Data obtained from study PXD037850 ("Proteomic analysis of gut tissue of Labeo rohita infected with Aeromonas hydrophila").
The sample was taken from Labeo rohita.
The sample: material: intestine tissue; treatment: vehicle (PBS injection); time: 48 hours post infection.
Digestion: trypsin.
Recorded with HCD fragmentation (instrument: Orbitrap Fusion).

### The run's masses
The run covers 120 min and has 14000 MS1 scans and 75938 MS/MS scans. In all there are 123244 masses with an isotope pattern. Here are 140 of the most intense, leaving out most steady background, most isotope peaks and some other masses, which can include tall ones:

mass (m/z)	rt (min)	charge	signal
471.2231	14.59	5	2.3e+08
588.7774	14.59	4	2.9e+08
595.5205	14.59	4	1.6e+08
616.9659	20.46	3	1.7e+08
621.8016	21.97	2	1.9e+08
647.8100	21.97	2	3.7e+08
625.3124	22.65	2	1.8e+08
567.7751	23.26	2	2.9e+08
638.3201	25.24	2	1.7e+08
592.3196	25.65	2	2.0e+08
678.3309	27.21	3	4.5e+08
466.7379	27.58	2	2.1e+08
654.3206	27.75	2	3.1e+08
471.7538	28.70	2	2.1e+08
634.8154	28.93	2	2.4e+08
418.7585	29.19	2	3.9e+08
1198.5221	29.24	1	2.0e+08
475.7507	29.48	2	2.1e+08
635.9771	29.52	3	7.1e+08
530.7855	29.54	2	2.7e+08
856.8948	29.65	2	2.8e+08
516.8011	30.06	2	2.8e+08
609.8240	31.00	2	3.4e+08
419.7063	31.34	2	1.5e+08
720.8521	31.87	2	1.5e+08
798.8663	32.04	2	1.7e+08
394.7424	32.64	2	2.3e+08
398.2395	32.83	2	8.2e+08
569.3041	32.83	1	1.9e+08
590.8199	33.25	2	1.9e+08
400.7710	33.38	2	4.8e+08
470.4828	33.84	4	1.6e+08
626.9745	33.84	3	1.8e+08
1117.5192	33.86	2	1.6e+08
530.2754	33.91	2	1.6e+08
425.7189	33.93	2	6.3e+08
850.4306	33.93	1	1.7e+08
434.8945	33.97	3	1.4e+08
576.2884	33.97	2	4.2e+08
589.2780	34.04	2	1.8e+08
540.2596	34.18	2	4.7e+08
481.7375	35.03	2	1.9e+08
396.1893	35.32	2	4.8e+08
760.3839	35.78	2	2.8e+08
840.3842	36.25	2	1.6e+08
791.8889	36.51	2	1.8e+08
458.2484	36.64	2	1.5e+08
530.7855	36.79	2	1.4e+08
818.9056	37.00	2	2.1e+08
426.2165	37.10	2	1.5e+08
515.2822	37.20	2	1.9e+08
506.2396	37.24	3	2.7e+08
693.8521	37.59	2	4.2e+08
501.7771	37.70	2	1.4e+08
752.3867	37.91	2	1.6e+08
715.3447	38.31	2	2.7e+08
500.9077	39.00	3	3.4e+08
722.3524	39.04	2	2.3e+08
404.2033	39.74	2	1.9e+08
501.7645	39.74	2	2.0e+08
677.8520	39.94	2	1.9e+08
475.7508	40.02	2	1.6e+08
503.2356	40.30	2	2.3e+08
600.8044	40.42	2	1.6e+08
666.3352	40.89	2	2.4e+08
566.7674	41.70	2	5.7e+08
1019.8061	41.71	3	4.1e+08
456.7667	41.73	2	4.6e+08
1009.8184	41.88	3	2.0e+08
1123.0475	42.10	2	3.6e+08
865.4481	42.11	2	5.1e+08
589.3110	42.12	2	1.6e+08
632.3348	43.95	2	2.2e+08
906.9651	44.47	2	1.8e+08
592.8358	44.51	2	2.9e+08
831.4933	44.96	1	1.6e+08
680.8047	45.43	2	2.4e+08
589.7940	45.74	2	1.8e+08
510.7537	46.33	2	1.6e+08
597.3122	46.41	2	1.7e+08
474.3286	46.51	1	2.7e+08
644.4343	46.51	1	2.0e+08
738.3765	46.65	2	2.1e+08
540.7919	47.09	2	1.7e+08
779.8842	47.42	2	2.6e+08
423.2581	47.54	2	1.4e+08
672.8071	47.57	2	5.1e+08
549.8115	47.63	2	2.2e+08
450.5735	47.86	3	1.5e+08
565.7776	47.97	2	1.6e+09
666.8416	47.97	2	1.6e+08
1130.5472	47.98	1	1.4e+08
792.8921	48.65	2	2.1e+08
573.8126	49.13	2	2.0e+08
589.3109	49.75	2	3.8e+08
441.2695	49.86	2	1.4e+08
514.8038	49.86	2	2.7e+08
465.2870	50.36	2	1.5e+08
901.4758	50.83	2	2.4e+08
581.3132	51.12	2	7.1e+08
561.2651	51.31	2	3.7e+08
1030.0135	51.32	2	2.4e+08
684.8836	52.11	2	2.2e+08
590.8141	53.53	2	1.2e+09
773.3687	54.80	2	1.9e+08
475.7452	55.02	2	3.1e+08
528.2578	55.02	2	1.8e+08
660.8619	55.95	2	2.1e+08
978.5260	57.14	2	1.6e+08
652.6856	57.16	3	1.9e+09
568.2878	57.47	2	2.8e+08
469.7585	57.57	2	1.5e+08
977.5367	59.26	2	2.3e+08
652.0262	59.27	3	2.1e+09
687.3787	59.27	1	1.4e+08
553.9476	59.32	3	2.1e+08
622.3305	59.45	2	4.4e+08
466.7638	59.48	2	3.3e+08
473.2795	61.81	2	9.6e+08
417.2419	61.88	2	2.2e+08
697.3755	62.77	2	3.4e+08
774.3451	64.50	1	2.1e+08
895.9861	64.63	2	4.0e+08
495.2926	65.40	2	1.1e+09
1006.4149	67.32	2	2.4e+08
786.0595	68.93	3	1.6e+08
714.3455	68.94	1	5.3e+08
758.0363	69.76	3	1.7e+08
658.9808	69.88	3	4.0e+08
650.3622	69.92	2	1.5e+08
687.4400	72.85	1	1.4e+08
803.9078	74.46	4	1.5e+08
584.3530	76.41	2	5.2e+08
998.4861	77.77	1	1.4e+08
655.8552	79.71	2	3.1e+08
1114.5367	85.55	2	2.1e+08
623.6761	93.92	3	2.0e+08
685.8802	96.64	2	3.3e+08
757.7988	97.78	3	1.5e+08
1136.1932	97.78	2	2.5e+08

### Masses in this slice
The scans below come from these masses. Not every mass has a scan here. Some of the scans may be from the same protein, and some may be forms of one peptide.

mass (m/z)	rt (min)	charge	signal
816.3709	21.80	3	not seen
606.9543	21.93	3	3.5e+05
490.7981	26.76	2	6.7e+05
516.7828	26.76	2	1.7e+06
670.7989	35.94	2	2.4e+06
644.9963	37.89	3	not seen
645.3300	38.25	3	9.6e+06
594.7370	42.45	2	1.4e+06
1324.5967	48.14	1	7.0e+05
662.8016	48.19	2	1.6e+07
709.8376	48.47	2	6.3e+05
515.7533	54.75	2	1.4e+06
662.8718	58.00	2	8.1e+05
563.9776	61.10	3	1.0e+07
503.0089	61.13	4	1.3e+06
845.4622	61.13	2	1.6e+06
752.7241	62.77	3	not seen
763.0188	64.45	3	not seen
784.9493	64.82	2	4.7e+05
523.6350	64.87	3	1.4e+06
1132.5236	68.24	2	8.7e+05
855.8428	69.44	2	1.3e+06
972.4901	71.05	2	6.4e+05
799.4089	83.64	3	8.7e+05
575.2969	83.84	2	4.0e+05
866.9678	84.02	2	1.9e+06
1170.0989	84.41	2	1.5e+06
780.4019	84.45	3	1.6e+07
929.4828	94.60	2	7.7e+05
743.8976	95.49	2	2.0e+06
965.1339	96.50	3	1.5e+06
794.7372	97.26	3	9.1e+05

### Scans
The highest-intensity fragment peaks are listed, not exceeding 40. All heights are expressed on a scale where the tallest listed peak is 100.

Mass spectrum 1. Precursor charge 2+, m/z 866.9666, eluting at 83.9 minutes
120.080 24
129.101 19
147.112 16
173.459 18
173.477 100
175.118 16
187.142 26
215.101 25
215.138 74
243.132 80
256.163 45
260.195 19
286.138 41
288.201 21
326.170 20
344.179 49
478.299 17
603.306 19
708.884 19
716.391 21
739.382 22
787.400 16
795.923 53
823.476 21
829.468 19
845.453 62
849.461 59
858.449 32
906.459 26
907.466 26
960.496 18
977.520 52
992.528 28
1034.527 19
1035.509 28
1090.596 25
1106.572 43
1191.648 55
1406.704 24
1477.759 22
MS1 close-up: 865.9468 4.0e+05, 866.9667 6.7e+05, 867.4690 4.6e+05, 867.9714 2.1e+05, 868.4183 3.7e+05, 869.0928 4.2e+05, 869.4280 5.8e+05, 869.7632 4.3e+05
Peak identities: {"175.118": "y1+", "256.163": "b2+", "288.201": "y2+", "603.306": "y5+", "716.391": "y6+", "739.382": "y13++", "787.400": "y14-NH3++", "795.923": "y14++", "829.468": "y7+", "858.449": "precursor-NH3++", "992.528": "y8+", "1106.572": "y9+", "1406.704": "y12+", "1477.759": "y13+"}
Match: [+43.0058]-VLAGDKNYILADELR
Match confidence: 85%
Other possibilities: none in contention
Source protein: Alpha-actinin-1 (H4Q32_009431, A0ABQ8M520)

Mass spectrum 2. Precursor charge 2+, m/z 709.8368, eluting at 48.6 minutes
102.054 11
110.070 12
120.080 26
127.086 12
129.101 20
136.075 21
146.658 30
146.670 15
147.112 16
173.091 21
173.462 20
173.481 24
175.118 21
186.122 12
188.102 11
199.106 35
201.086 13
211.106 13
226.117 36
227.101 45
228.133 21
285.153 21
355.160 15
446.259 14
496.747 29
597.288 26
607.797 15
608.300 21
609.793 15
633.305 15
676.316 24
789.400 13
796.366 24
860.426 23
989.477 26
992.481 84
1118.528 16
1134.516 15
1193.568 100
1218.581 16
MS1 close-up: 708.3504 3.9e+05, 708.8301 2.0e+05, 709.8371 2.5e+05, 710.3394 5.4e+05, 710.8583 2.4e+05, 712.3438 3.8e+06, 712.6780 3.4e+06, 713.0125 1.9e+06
Peak identities: {"102.054": "immonium E", "129.101": "y1-H2O+", "136.075": "immonium Y", "147.112": "y1+", "173.091": "a2+", "201.086": "b2+", "496.747": "y8++", "609.793": "y10++", "633.305": "y5+", "796.366": "y6+", "992.481": "y8+", "1218.581": "y10+"}
Match: AEPEPVYIDEEK
Match confidence: 90%
Other possibilities: none in contention
Source protein: Signal transducing adapter molecule 2 (ROHU_017031, A0A498NI83)

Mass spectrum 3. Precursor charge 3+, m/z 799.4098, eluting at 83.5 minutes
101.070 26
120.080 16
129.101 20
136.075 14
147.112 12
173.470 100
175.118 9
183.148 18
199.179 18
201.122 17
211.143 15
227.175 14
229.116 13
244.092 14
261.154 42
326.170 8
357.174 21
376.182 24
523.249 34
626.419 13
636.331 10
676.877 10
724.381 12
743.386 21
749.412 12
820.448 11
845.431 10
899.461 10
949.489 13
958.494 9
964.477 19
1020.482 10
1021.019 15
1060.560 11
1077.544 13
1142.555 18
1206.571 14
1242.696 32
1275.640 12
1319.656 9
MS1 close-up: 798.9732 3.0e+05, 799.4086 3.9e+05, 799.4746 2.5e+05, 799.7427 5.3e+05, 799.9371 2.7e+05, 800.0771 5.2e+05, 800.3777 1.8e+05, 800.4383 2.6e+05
Peak identities: {"101.070": "immonium Q", "120.080": "immonium F", "129.101": "y1-H2O+", "147.112": "y1+", "201.122": "a2+", "229.116": "b2+", "261.154": "y2+", "357.174": "b3+", "376.182": "y3+", "523.249": "y4+", "636.331": "y5+", "749.412": "y6+", "820.448": "y7+", "899.461": "y15++", "949.489": "y8+", "1077.544": "y9+", "1206.571": "b10+", "1319.656": "b11+"}
Match: IDQLEGDH[+57.0215]QLIQEALIFDNK
Match confidence: 65%
Other possibilities: IDQLEGD[+57.0215]HQLIQEALIFDNK [10%]
Source protein: Alpha-actinin-1 (H4Q32_009431, A0ABQ8M520), if the peptide is right

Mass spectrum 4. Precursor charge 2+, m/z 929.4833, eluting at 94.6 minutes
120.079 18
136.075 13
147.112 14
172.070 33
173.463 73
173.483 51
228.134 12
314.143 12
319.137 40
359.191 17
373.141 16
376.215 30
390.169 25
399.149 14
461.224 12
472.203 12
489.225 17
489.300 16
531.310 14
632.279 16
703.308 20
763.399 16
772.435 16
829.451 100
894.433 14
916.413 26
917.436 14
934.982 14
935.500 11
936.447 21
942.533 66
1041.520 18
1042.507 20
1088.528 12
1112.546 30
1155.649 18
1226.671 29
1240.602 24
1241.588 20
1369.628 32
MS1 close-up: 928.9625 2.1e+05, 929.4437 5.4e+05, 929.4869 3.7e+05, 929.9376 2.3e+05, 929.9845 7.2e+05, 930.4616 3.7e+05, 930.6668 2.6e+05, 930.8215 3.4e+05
Peak identities: {"120.079": "immonium F", "147.112": "y1+", "172.070": "b1+", "314.143": "internal-ANQ", "319.137": "b2+", "359.191": "y3-NH3+", "376.215": "y3+", "390.169": "b3+", "489.300": "y4+", "632.279": "b5+", "703.308": "b6+", "772.435": "y6+", "829.451": "y7+", "916.413": "b8+", "942.533": "y8+", "1155.649": "y10+", "1226.671": "y11+"}
Match: [+43.0058]-QFANQANVIGPWIQTK
Match confidence: 90%
Other possibilities: none in contention
Source protein: Alpha-actinin-1 (H4Q32_009431, A0ABQ8M520)

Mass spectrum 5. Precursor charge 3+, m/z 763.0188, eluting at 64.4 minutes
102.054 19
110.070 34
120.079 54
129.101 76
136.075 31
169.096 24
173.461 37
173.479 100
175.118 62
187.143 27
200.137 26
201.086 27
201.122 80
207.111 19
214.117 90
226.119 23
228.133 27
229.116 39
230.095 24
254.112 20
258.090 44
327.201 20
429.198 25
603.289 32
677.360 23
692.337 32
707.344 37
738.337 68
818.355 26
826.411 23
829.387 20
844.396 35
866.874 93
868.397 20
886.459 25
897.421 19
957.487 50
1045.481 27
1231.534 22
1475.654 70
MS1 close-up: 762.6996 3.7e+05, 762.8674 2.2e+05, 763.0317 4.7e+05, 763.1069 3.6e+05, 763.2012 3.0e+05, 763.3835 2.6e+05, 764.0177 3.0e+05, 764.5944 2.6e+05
Peak identities: {"110.070": "immonium H", "120.079": "immonium F", "129.101": "y1-H2O+", "214.117": "b2+", "327.201": "b3+", "692.337": "y6+", "738.337": "y12++", "818.355": "y13++", "829.387": "y7+", "866.874": "y14++", "1045.481": "y9+", "1231.534": "y10+", "1475.654": "y12+"}
Match: VNLNNPC[+57.0215]PFWTDHSQC[+57.0215]GLK
Match confidence: 99%
Other possibilities: none in contention
Source protein: ERO1-like protein alpha (ROHU_011378, A0A498LKD0)

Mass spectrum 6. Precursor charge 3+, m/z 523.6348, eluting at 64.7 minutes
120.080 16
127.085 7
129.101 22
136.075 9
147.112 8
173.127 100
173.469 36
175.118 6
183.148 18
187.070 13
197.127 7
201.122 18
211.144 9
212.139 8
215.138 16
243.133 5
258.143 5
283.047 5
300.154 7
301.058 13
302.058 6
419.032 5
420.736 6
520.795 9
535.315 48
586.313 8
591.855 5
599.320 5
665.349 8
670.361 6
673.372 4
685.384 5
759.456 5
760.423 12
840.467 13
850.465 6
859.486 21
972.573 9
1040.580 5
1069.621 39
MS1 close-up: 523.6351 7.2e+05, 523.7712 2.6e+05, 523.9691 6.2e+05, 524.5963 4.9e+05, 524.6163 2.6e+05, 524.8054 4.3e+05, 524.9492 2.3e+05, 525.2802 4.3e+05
Peak identities: {"129.101": "y1-H2O+", "147.112": "y1+", "173.127": "a2+", "183.148": "internal-IP-CO", "187.070": "internal-GE", "201.122": "b2+", "211.144": "internal-IP", "215.138": "internal-EI-CO", "243.133": "internal-EI", "258.143": "b3+", "300.154": "internal-LGE", "535.315": "y9++", "591.855": "y10++", "760.423": "y6+", "859.486": "y7+", "972.573": "y8+", "1069.621": "y9+"}
Match: SLGEIPIVENELKK
Match confidence: 99%
Other possibilities: none in contention
Source protein: Coatomer subunit beta (ROHU_024192, A0A498MP80)

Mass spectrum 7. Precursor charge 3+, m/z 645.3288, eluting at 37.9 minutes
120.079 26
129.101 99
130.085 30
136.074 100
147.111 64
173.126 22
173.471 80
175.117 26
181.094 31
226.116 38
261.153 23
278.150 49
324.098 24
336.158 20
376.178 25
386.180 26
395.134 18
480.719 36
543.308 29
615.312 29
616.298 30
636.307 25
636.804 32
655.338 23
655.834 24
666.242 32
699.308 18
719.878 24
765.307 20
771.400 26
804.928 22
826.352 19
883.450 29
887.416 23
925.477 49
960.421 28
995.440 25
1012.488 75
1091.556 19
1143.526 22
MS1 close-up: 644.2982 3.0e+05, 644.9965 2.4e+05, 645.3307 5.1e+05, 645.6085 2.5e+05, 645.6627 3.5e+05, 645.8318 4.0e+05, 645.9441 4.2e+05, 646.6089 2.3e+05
Peak identities: {"129.101": "y1-H2O+", "130.085": "y1-NH3+", "136.074": "immonium Y", "147.111": "y1+", "324.098": "b2+", "386.180": "internal-KPC[+57.0215]", "395.134": "b3+", "543.308": "y5+", "655.834": "y12++", "719.878": "y13++", "804.928": "y15++", "925.477": "y9+", "1143.526": "b10-H2O+"}
Match: YC[+57.0215]AVKPC[+57.0215]KPGEVPEGLK via the M+2 peak
Match confidence: 90%
Other possibilities: none in contention
Source protein: ERO1-like protein alpha (ROHU_011378, A0A498LKD0)

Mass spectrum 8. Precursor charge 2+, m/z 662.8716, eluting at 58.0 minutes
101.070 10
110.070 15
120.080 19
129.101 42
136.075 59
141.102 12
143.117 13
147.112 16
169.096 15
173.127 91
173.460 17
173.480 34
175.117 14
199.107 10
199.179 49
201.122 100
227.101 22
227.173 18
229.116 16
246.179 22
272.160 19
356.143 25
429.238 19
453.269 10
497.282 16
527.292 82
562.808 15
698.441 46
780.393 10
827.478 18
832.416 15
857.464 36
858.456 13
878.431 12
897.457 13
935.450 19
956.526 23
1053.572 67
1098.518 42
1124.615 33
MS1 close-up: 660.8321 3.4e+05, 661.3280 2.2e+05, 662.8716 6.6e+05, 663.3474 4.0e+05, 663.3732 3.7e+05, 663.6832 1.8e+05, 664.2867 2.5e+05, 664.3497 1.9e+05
Peak identities: {"129.101": "y1-H2O+", "141.102": "internal-AP-CO", "147.112": "y1+", "169.096": "internal-AP", "173.127": "a2+", "199.107": "internal-PE-CO", "199.179": "internal-II-CO", "201.122": "b2+", "227.101": "internal-PE", "227.173": "internal-II", "229.116": "internal-EV", "246.179": "y2+", "272.160": "b3+", "356.143": "internal-PEE", "453.269": "internal-EPII", "527.292": "y9++", "562.808": "y10++", "698.441": "y6+", "827.478": "y7+", "956.526": "y8+", "1053.572": "y9+", "1124.615": "y10+"}
Match: TVAPEEPIIEVK
Match confidence: 99%
Other possibilities: none in contention
Source protein: Signal transducing adapter molecule 2 (ROHU_017031, A0A498NI83)

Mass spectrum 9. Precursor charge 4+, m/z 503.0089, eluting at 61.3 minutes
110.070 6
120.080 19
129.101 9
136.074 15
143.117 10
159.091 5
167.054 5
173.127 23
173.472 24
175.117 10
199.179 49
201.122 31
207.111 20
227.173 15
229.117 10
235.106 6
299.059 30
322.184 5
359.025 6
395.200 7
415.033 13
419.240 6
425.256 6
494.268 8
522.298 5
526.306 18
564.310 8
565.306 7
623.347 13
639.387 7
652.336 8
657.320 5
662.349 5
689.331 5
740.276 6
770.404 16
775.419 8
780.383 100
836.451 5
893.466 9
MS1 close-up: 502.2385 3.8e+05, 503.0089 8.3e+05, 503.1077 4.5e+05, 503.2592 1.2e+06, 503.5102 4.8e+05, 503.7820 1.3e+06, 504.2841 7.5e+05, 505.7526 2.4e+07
Peak identities: {"110.070": "immonium H", "173.127": "a2+", "175.117": "y1+", "201.122": "b2+", "425.256": "y3+", "526.306": "y4+", "639.387": "y5+"}
Match: ISIEM[+15.9949]HGTLEDQLTHLR
Match confidence: 90%
Other possibilities: none in contention
Source protein: Alpha-actinin-1 (H4Q32_009431, A0ABQ8M520)

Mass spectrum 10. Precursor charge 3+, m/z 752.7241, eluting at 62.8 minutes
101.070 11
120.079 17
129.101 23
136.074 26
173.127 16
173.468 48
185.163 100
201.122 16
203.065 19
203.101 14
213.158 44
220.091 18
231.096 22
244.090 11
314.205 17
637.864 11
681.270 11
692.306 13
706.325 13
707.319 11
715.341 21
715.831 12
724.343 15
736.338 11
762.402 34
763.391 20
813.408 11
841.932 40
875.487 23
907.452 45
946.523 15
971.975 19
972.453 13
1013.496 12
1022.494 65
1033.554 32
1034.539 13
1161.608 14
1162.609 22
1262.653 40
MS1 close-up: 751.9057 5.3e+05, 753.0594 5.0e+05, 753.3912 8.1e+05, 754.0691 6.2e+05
Peak identities: {"101.070": "immonium Q", "129.101": "y1-H2O+", "136.074": "immonium Y", "173.127": "internal-VT-CO", "185.163": "a2+", "201.122": "internal-VT", "203.101": "internal-TE-CO", "213.158": "b2+", "231.096": "internal-TE", "314.205": "b3+", "762.402": "y7+", "841.932": "y16++", "875.487": "y8+", "907.452": "y17++", "946.523": "y9+", "971.975": "y18++", "1013.496": "y19-H2O++", "1022.494": "y19++", "1033.554": "y10+", "1161.608": "y11+", "1262.653": "y12+"}
Match: LVTEMGTYVTQSALSTSRPSK
Match confidence: 99%
Other possibilities: none in contention
Source protein: Coatomer subunit beta (ROHU_024192, A0A498MP80)

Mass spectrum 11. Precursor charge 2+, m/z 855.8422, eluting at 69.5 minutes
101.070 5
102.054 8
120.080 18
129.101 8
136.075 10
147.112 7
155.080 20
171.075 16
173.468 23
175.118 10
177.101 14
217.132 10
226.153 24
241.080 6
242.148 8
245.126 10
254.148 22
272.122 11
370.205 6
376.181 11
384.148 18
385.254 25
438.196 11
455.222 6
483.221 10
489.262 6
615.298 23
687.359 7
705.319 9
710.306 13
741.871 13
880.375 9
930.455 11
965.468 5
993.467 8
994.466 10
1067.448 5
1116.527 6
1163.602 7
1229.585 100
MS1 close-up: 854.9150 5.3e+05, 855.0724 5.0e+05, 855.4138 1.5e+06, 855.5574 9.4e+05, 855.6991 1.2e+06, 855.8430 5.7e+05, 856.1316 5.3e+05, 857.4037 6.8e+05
Peak identities: no assignments
Match: none found

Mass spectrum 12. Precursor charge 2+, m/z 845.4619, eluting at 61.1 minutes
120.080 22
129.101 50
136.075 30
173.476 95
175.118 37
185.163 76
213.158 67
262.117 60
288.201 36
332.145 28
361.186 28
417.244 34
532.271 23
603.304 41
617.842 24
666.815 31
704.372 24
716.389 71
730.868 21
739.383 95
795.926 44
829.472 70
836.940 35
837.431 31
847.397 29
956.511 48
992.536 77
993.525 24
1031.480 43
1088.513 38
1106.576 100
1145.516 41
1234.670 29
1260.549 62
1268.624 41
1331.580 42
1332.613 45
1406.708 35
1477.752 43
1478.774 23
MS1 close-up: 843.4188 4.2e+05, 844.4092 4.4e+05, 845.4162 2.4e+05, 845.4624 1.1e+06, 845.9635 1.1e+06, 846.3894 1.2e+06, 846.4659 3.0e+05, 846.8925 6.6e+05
Against scan 1, this peptide measures about 43.01 Da lighter. Shared peaks include scan 1's y6+, y7+, y8+, y9+, y12+, y13+, y13++ and y14++. Shifted by that mass: that scan's b2+ to 213.158.
Peak identities: {"136.075": "immonium Y", "175.118": "y1+", "185.163": "a2+", "213.158": "b2+", "288.201": "y2+", "417.244": "y3+", "532.271": "y4+", "603.304": "y5+", "617.842": "y10++", "716.389": "y6+", "730.868": "y13-NH3++", "739.383": "y13++", "795.926": "y14++", "829.472": "y7+", "836.940": "precursor-NH3++", "956.511": "b9-H2O+", "992.536": "y8+", "1106.576": "y9+", "1234.670": "y10+", "1406.708": "y12+", "1477.752": "y13+"}
Match: VLAGDKNYILADELR
Match confidence: 99%
Other possibilities: none in contention
Source protein: Alpha-actinin-1 (H4Q32_009431, A0ABQ8M520)

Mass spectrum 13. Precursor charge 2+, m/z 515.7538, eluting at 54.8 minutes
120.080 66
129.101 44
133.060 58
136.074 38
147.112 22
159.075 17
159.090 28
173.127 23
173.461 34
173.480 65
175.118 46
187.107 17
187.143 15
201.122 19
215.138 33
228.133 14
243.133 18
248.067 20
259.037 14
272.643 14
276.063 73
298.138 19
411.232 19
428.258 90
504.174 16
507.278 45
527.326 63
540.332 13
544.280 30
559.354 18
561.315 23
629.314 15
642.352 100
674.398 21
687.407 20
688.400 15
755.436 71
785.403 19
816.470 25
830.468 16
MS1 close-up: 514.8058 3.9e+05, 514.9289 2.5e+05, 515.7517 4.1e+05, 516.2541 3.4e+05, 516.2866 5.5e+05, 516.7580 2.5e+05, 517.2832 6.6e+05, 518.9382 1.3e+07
Peak identities: {"175.118": "y1+", "248.067": "a2+", "276.063": "b2+", "411.232": "y4-NH3+", "428.258": "y4+", "504.174": "b4+", "527.326": "y5+", "642.352": "y6+", "755.436": "y7+"}
Match: DC[+57.0215]LDVPGVR
Match confidence: 99%
Other possibilities: none in contention
Source protein: VIP36 (ROHU_023652, A0A498L1L1)

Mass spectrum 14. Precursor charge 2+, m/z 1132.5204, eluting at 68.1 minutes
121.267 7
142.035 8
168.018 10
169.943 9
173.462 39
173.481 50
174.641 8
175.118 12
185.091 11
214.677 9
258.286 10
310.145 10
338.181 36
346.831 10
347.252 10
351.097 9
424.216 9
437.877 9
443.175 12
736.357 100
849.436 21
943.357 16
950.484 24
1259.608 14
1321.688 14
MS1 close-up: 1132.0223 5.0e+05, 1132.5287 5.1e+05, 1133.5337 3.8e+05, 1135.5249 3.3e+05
Peak identities: {"175.118": "y1+", "185.091": "b2+", "338.181": "y2+", "443.175": "b4+", "736.357": "y6+", "849.436": "y7+", "943.357": "b8+", "950.484": "y8+"}
Match: SPEEEENQQEITLPSVDYR via the M+1 peak
Match confidence: 85%
Other possibilities: none in contention
Source protein: VIP36 (ROHU_023652, A0A498L1L1)

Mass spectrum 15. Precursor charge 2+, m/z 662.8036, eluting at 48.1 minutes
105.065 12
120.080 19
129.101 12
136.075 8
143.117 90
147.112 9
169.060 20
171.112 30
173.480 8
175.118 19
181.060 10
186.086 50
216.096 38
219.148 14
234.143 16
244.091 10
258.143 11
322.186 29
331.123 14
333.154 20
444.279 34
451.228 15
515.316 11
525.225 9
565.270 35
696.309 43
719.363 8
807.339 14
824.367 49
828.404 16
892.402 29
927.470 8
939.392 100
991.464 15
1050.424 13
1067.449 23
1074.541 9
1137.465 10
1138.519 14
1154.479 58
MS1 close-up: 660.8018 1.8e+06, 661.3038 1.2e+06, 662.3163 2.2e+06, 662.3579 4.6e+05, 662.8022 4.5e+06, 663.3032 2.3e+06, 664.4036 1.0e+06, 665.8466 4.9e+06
Peak identities: {"120.080": "immonium F", "143.117": "a2+", "171.112": "b2+", "175.118": "y1+", "216.096": "internal-SQ", "244.091": "internal-QD", "258.143": "b3+", "322.186": "y2+", "331.123": "internal-SQD", "451.228": "y3+", "525.225": "y8-H2O++", "565.270": "y4+", "696.309": "y5+", "807.339": "y6-NH3+", "824.367": "y6+", "939.392": "y7+", "1050.424": "y8-NH3+", "1067.449": "y8+", "1137.465": "y9-NH3+", "1154.479": "y9+"}
Match: GISQDQMNEFR
Match confidence: 99%
Other possibilities: none in contention
Source protein: Alpha-actinin-1 (H4Q32_009431, A0ABQ8M520)
Likely co-fragmented peptide: GQFVDM[+15.9949]DAPLSK, charge 2, m/z 662.31; its peaks: y1+ 147.112, b2+ 186.086, y2+ 234.143, b3+ 333.154, y4+ 444.279, y5+ 515.316, y8+ 892.402, y9+ 991.464

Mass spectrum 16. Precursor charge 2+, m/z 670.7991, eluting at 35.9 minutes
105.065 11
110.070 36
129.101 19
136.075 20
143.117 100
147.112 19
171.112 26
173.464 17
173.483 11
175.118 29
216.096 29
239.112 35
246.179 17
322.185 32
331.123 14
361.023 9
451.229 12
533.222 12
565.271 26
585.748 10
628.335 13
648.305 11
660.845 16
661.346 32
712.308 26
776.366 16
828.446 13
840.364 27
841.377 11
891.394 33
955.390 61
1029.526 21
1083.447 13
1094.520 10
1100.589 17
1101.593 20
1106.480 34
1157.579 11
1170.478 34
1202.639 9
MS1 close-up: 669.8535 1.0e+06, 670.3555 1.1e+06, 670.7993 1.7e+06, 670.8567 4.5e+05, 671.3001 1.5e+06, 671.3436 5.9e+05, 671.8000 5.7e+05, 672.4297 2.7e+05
Against scan 15, the neutral mass is about 15.99 Da heavier. The peaks in common include scan 15's b2+, y1+, y2+, y3+ and y4+. Shifted by that mass: that scan's y5+ to 712.308, y6+ to 840.364, y7+ to 955.390, y8+ to 1083.447, y9+ to 1170.478.
Peak identities: {"143.117": "a2+", "171.112": "b2+", "175.118": "y1+", "216.096": "internal-SQ", "322.185": "y2+", "331.123": "internal-SQD", "451.229": "y3+", "533.222": "y8-H2O++", "565.271": "y4+", "585.748": "y9++", "648.305": "y5-CH4SO+", "712.308": "y5+", "776.366": "y6-CH4SO+", "840.364": "y6+", "891.394": "y7-CH4SO+", "955.390": "y7+", "1083.447": "y8+", "1106.480": "y9-CH4SO+", "1170.478": "y9+"}
Match: GISQDQM[+15.9949]NEFR
Match confidence: 99%
Other possibilities: none in contention
Source protein: Alpha-actinin-1 (H4Q32_009431, A0ABQ8M520)

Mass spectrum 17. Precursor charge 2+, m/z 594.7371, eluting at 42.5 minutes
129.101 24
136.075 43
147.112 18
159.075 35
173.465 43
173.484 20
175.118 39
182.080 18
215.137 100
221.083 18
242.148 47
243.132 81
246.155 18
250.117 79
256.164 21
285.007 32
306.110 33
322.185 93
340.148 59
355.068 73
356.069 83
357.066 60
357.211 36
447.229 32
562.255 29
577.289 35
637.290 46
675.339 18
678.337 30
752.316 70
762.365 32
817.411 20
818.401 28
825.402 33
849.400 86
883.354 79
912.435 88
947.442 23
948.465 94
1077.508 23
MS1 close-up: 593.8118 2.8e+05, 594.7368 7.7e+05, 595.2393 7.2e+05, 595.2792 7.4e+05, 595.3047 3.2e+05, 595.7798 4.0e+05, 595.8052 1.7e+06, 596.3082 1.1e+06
Peak identities: {"159.075": "b2+", "175.118": "y1+", "306.110": "b3+", "322.185": "y2+", "637.290": "y5+", "752.316": "y6+", "883.354": "y7+"}
Match: TGM[+15.9949]MDAEDFR
Match confidence: 99%
Other possibilities: none in contention
Source protein: Alpha-actinin-1 (H4Q32_009431, A0ABQ8M520)

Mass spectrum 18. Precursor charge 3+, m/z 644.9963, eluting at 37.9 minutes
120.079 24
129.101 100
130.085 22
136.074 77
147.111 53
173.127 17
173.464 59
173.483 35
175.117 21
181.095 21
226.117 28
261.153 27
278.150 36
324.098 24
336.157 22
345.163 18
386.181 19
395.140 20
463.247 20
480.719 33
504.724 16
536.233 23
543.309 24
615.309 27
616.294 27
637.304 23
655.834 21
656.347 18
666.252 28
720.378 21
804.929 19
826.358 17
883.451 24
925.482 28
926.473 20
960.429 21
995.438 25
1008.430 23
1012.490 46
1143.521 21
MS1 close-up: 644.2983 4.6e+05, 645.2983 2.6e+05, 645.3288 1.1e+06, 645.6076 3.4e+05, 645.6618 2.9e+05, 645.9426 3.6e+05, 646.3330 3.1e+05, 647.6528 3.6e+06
Peak identities: {"129.101": "y1-H2O+", "130.085": "y1-NH3+", "136.074": "immonium Y", "147.111": "y1+", "324.098": "b2+", "386.181": "internal-KPC[+57.0215]", "395.140": "b3+", "463.247": "y9++", "543.309": "y5+", "655.834": "y12++", "804.929": "y15++", "925.482": "y9+", "1143.521": "b10-H2O+"}
Match: YC[+57.0215]AVKPC[+57.0215]KPGEVPEGLK via the M+1 peak
Match confidence: 90%
Other possibilities: none in contention
Source protein: ERO1-like protein alpha (ROHU_011378, A0A498LKD0)

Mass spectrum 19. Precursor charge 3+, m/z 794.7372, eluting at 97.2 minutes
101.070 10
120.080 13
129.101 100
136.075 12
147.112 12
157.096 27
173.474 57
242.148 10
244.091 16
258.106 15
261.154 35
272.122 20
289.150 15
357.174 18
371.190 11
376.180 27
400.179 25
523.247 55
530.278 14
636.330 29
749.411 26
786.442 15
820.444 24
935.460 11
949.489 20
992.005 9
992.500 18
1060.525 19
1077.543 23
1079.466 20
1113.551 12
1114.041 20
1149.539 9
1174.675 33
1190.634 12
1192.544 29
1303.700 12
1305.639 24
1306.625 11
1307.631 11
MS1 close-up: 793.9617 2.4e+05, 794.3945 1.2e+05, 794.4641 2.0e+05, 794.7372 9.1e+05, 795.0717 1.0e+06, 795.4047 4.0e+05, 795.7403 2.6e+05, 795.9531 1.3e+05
Peak identities: {"101.070": "immonium Q", "120.080": "immonium F", "129.101": "a1+", "147.112": "y1+", "157.096": "b1+", "242.148": "internal-QL", "244.091": "internal-DQ", "258.106": "internal-QE", "261.154": "y2+", "272.122": "b2+", "357.174": "internal-DQL", "371.190": "internal-QLE", "376.180": "y3+", "400.179": "b3+", "523.247": "y4+", "530.278": "y9-H2O++", "636.330": "y5+", "749.411": "y6+", "820.444": "y7+", "935.460": "y16++", "949.489": "y8+", "992.005": "y17++", "992.500": "y17++ iso1", "1060.525": "y9-NH3+", "1077.543": "y9+", "1079.466": "b9+", "1113.551": "y19++", "1190.634": "y10+", "1192.544": "b10+", "1303.700": "y11+", "1305.639": "b11+"}
Match: [+43.0058]-IDQLEGDHQLIQEALIFDNK
Match confidence: 85%
Other possibilities: none in contention
Source protein: Alpha-actinin-1 (H4Q32_009431, A0ABQ8M520)

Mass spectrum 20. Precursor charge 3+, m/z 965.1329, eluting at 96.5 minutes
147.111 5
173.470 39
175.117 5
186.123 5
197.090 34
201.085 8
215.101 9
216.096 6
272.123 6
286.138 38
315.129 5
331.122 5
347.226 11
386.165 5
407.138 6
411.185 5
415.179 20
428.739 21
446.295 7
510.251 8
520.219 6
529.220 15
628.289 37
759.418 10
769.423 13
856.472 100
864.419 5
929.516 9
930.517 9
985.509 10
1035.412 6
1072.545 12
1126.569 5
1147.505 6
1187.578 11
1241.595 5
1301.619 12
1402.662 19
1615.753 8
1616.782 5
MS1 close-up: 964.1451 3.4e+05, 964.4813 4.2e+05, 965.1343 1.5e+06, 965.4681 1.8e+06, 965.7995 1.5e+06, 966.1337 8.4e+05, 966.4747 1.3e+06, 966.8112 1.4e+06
Peak identities: {"147.111": "y1+", "197.090": "b2-H2O+", "201.085": "internal-AE", "215.101": "b2+", "216.096": "internal-TN", "272.123": "internal-AAE", "286.138": "b3+", "315.129": "internal-AEN", "331.122": "internal-TND", "347.226": "y3+", "386.165": "internal-AAEN", "411.185": "internal-SEPP", "415.179": "b4+", "428.739": "y8++", "446.295": "y4+", "510.251": "internal-PPSEV", "529.220": "b5+", "628.289": "b6+", "759.418": "y7+", "856.472": "y8+", "985.509": "y9+", "1072.545": "y10+", "1147.505": "b10-H2O+", "1187.578": "y11+", "1301.619": "y12+", "1402.662": "y13+"}
Match: [+42.0106]-TAAENVC[+57.0215]YTLINVTNDSEPPSEVSLK
Match confidence: 99%
Other possibilities: none in contention
Source protein: Coatomer subunit beta (ROHU_024192, A0A498MP80)

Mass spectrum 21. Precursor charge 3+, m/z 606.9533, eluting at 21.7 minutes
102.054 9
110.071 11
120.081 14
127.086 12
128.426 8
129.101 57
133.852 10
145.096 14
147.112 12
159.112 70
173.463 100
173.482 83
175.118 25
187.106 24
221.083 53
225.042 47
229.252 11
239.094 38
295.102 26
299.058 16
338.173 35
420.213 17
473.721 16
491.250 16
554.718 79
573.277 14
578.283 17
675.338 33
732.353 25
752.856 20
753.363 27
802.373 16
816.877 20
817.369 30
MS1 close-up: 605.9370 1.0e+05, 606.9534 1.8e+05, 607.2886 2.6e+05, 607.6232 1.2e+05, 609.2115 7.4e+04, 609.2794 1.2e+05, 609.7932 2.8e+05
Peak identities: {"102.054": "immonium E", "159.112": "a2+", "175.118": "y1+", "187.106": "b2+", "338.173": "y7++", "420.213": "y4+", "491.250": "y5+", "578.283": "y6+", "675.338": "y7+", "732.353": "y8+", "802.373": "y9-NH3+", "816.877": "y16++"}
Match: SVPKEEDQSSGPSASTGR
Match confidence: 90%
Other possibilities: none in contention
Source protein: Eukaryotic translation initiation factor 4B (H4Q32_015949, A0ABQ8LGS9)

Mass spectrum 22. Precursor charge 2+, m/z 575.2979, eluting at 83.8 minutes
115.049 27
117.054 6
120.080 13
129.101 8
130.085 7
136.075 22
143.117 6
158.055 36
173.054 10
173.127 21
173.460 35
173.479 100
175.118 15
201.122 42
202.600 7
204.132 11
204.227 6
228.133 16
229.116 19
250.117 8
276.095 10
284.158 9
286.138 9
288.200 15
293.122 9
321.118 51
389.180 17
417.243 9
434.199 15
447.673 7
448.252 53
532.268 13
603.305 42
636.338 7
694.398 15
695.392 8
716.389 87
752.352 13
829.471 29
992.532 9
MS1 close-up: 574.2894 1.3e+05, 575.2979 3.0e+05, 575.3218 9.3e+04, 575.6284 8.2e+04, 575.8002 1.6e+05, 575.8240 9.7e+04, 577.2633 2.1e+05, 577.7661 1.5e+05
Compared with scan 1, this peptide measures about 583.34 Da lighter. Recurring here: scan 1's y1+, y2+, y5+, y6+, y7+ and y8+.
Peak identities: {"136.075": "immonium Y", "158.055": "b1+", "175.118": "y1+", "288.200": "y2+", "293.122": "a2+", "321.118": "b2+", "417.243": "y3+", "434.199": "b3+", "532.268": "y4+", "603.305": "y5+", "716.389": "y6+", "829.471": "y7+", "992.532": "y8+"}
Match: [+43.0058]-NYILADELR
Match confidence: 90%
Other possibilities: none in contention
Source protein: Alpha-actinin-1 (H4Q32_009431, A0ABQ8M520)

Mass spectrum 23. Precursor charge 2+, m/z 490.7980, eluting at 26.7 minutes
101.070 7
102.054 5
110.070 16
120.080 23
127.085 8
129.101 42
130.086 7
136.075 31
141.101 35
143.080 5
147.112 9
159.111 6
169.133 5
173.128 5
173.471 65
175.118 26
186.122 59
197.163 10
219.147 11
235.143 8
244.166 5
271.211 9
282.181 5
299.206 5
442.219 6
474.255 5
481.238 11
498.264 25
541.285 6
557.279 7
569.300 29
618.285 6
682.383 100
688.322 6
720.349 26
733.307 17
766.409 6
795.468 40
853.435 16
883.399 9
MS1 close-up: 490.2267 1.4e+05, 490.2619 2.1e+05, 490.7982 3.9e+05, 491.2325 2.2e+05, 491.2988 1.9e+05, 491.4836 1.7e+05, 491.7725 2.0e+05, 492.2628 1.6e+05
Peak identities: {"102.054": "immonium E", "175.118": "y1+", "186.122": "b2+", "271.211": "a3+", "282.181": "b3-NH3+", "299.206": "b3+", "481.238": "y4-NH3+", "498.264": "y4+", "682.383": "y6+", "795.468": "y7+"}
Match: KGIALPEPR
Match confidence: 95%
Other possibilities: none in contention
Source protein: Large ribosomal subunit protein mL44 (ROHU_026021, A0A498MC72)

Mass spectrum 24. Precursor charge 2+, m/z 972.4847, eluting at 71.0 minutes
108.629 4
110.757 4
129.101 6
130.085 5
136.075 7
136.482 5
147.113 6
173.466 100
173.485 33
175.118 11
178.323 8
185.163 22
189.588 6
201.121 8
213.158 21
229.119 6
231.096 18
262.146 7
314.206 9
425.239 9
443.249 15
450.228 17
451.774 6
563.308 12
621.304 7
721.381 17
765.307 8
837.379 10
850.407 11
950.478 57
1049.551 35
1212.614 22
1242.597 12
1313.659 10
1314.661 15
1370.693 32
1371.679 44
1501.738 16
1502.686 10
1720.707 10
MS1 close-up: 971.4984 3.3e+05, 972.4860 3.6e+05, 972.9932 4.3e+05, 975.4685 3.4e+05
Relative to scan 10, this peptide measures about 312.20 Da lighter. Shared peaks include that scan's b2+ and b3+. Moved by the same mass: scan 10's y12+ to 950.478 (y9+ here).
Peak identities: {"136.075": "immonium Y", "175.118": "y1+", "185.163": "a2+", "201.121": "internal-VT", "213.158": "b2+", "231.096": "internal-TE", "262.146": "y2+", "314.206": "b3+", "425.239": "b4-H2O+", "443.249": "b4+", "450.228": "y4+", "563.308": "y5+", "721.381": "y7+", "950.478": "y9+", "1049.551": "y10+", "1212.614": "y11+", "1313.659": "y12+", "1314.661": "y12+ iso1", "1370.693": "y13+", "1501.738": "y14+"}
Match: LVTEMGTYVTQSALSTSR
Match confidence: 90%
Other possibilities: none in contention
Source protein: Coatomer subunit beta (ROHU_024192, A0A498MP80)

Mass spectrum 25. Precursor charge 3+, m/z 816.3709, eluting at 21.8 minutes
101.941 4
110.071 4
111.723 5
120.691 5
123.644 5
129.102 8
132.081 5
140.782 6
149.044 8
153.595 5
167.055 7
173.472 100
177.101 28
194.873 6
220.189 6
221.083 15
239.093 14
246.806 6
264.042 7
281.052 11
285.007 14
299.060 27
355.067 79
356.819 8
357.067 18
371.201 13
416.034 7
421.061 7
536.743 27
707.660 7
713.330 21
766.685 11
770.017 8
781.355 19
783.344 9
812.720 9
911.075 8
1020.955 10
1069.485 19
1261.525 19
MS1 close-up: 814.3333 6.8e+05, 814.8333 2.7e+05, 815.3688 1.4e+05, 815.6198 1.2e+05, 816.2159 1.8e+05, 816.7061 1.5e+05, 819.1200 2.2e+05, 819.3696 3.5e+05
Peak identities: no assignments
Match: unassigned

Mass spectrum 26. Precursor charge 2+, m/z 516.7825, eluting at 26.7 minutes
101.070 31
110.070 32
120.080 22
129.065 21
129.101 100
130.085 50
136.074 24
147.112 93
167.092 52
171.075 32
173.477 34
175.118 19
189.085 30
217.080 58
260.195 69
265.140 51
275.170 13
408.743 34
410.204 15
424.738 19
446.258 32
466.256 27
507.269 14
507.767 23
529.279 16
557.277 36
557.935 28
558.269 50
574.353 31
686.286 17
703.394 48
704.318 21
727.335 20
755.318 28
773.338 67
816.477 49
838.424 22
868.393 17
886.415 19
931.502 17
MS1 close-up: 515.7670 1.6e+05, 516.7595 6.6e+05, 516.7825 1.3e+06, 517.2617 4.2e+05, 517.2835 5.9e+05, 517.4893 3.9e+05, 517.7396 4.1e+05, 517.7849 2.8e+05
Peak identities: {"129.101": "y1-H2O+", "130.085": "y1-NH3+", "147.112": "y1+", "189.085": "a2+", "217.080": "b2+", "260.195": "y2+", "408.743": "y7++", "446.258": "y4+", "466.256": "y8++", "574.353": "y5+", "703.394": "y6+", "816.477": "y7+", "931.502": "y8+"}
Match: TDLEKGEIK
Match confidence: 99%
Other possibilities: none in contention
Source protein: Coatomer subunit beta (ROHU_024192, A0A498MP80)

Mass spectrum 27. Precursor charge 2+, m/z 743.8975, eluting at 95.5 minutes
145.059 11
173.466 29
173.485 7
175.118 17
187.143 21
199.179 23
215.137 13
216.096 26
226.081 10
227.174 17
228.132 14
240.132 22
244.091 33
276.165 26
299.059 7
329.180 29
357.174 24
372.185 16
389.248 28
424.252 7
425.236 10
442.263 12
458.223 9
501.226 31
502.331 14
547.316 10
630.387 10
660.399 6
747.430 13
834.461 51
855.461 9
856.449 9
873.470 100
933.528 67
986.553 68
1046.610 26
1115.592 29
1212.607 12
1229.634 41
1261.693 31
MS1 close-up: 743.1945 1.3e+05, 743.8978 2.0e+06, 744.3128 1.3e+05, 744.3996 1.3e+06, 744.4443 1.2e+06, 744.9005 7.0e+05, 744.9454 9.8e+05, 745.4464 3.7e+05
Peak identities: {"145.059": "b1+", "175.118": "y1+", "187.143": "internal-LT-CO", "199.179": "internal-IL-CO", "215.137": "internal-LT", "216.096": "internal-NE-CO", "226.081": "internal-NE-H2O", "227.174": "internal-IL", "228.132": "internal-IN", "240.132": "b2-H2O+", "244.091": "internal-NE", "276.165": "y2+", "357.174": "internal-INE", "372.185": "b3+", "389.248": "y3+", "501.226": "b4+", "502.331": "y4+", "630.387": "y5+", "855.461": "y7-H2O+", "856.449": "y7-NH3+", "873.470": "y7+", "986.553": "y8+", "1115.592": "y9+", "1212.607": "y10-NH3+", "1229.634": "y10+"}
Match: [+43.0058]-TINEIENQILTR
Match confidence: 90%
Other possibilities: none in contention
Source protein: Alpha-actinin-1 (H4Q32_009431, A0ABQ8M520)

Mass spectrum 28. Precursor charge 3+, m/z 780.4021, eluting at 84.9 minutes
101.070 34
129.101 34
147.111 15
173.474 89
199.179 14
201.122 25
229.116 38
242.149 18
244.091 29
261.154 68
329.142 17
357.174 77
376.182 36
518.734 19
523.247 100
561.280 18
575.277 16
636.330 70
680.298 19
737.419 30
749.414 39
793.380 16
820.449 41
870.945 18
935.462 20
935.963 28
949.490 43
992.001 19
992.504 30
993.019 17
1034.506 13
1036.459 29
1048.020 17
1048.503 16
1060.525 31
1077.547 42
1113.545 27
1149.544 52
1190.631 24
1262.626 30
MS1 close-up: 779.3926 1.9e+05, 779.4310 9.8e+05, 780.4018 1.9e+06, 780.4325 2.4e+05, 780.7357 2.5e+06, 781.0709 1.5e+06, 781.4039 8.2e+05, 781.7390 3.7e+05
Against scan 19, the neutral mass is about 43.01 Da lighter. Recurring here: that scan's y6+, y7+, y8+, y9+, y10+, y16++, y17++ and y19++. Shifted by that mass: scan 19's b2+ to 229.116, b3+ to 357.174, b9+ to 1036.459, b10+ to 1149.544, b11+ to 1262.626.
Peak identities: {"101.070": "immonium Q", "129.101": "y1-H2O+", "147.111": "y1+", "201.122": "a2+", "229.116": "b2+", "242.149": "internal-QL", "244.091": "internal-DQ", "261.154": "y2+", "329.142": "internal-QEA", "357.174": "b3+", "376.182": "y3+", "518.734": "b9++", "523.247": "y4+", "575.277": "b10++", "636.330": "y5+", "749.414": "y6+", "820.449": "y7+", "870.945": "y15++", "935.462": "y16++", "935.963": "y16++ iso1", "949.490": "y8+", "992.001": "y17++", "992.504": "y17++ iso1", "1036.459": "b9+", "1060.525": "y9-NH3+", "1077.547": "y9+", "1113.545": "y19++", "1149.544": "b10+", "1190.631": "y10+", "1262.626": "b11+"}
Match: IDQLEGDHQLIQEALIFDNK
Match confidence: 99%
Other possibilities: none in contention
Source protein: Alpha-actinin-1 (H4Q32_009431, A0ABQ8M520)

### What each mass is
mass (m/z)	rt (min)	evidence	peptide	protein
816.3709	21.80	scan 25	no label	-
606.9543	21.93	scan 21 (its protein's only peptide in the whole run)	SVPKEEDQSSGPSASTGR	Eukaryotic translation initiation factor 4B (A0ABQ8LGS9) (rests on one peptide)
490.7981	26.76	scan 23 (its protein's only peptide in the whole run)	KGIALPEPR	Large ribosomal subunit protein mL44 (A0A498MC72) (rests on one peptide)
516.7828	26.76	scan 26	TDLEKGEIK	Coatomer subunit beta (A0A498MP80)
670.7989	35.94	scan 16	GISQDQM[+15.9949]NEFR	Alpha-actinin-1 (A0ABQ8M520)
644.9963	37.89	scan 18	YC[+57.0215]AVKPC[+57.0215]KPGEVPEGLK via the M+1 peak	ERO1-like protein alpha (A0A498LKD0)
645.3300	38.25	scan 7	YC[+57.0215]AVKPC[+57.0215]KPGEVPEGLK via the M+2 peak	ERO1-like protein alpha (A0A498LKD0)
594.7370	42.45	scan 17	TGM[+15.9949]MDAEDFR	Alpha-actinin-1 (A0ABQ8M520)
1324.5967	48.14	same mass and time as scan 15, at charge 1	GISQDQMNEFR	Alpha-actinin-1 (A0ABQ8M520)
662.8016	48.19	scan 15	GISQDQMNEFR	Alpha-actinin-1 (A0ABQ8M520)
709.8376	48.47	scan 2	AEPEPVYIDEEK	Signal transducing adapter molecule 2 (A0A498NI83)
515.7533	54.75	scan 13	DC[+57.0215]LDVPGVR	VIP36 (A0A498L1L1)
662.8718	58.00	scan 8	TVAPEEPIIEVK	Signal transducing adapter molecule 2 (A0A498NI83)
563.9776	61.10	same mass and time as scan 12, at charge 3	VLAGDKNYILADELR	Alpha-actinin-1 (A0ABQ8M520)
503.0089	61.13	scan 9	ISIEM[+15.9949]HGTLEDQLTHLR	Alpha-actinin-1 (A0ABQ8M520)
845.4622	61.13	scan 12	VLAGDKNYILADELR	Alpha-actinin-1 (A0ABQ8M520)
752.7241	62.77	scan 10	LVTEMGTYVTQSALSTSRPSK	Coatomer subunit beta (A0A498MP80)
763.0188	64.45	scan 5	VNLNNPC[+57.0215]PFWTDHSQC[+57.0215]GLK	ERO1-like protein alpha (A0A498LKD0)
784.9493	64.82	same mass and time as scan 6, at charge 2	SLGEIPIVENELKK	Coatomer subunit beta (A0A498MP80)
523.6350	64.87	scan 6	SLGEIPIVENELKK	Coatomer subunit beta (A0A498MP80)
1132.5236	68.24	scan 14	SPEEEENQQEITLPSVDYR via the M+1 peak	VIP36 (A0A498L1L1)
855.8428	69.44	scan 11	no label	-
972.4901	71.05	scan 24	LVTEMGTYVTQSALSTSR	Coatomer subunit beta (A0A498MP80)
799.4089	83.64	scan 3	IDQLEGDH[+57.0215]QLIQEALIFDNK (uncertain)	Alpha-actinin-1 (A0ABQ8M520), if the peptide is right
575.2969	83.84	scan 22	[+43.0058]-NYILADELR	Alpha-actinin-1 (A0ABQ8M520)
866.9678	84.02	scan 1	[+43.0058]-VLAGDKNYILADELR	Alpha-actinin-1 (A0ABQ8M520)
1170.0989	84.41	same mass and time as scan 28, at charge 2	IDQLEGDHQLIQEALIFDNK	Alpha-actinin-1 (A0ABQ8M520)
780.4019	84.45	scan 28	IDQLEGDHQLIQEALIFDNK	Alpha-actinin-1 (A0ABQ8M520)
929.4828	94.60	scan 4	[+43.0058]-QFANQANVIGPWIQTK	Alpha-actinin-1 (A0ABQ8M520)
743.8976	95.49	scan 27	[+43.0058]-TINEIENQILTR	Alpha-actinin-1 (A0ABQ8M520)
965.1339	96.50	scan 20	[+42.0106]-TAAENVC[+57.0215]YTLINVTNDSEPPSEVSLK	Coatomer subunit beta (A0A498MP80)
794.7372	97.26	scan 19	[+43.0058]-IDQLEGDHQLIQEALIFDNK	Alpha-actinin-1 (A0ABQ8M520)

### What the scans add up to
- Scans 1, 4, 9, 12, 15, 16, 17, 19, 22, 27 and 28: 8 peptides of Alpha-actinin-1 (H4Q32_009431, A0ABQ8M520). These scans cover residues 694-709, 716-732, 745-764, 787-798, 802-812, 910-919 and 977-991 of its 1034 residues. Scan 3 may belong here too.
- Scans 2 and 8: 2 peptides of Signal transducing adapter molecule 2 (ROHU_017031, A0A498NI83). These scans cover residues 274-297 of its 509 residues.
- Scans 5, 7 and 18: 2 peptides of ERO1-like protein alpha (ROHU_011378, A0A498LKD0). These scans cover residues 70-105 of its 404 residues.
- Scans 6, 10, 20, 24 and 26: 5 peptides of Coatomer subunit beta (ROHU_024192, A0A498MP80). These scans cover residues 2-36, 482-495 and 514-534 of its 953 residues.
- Scans 13 and 14: 2 peptides of VIP36 (ROHU_023652, A0A498L1L1). These scans cover residues 162-170 and 201-219 of its 270 residues.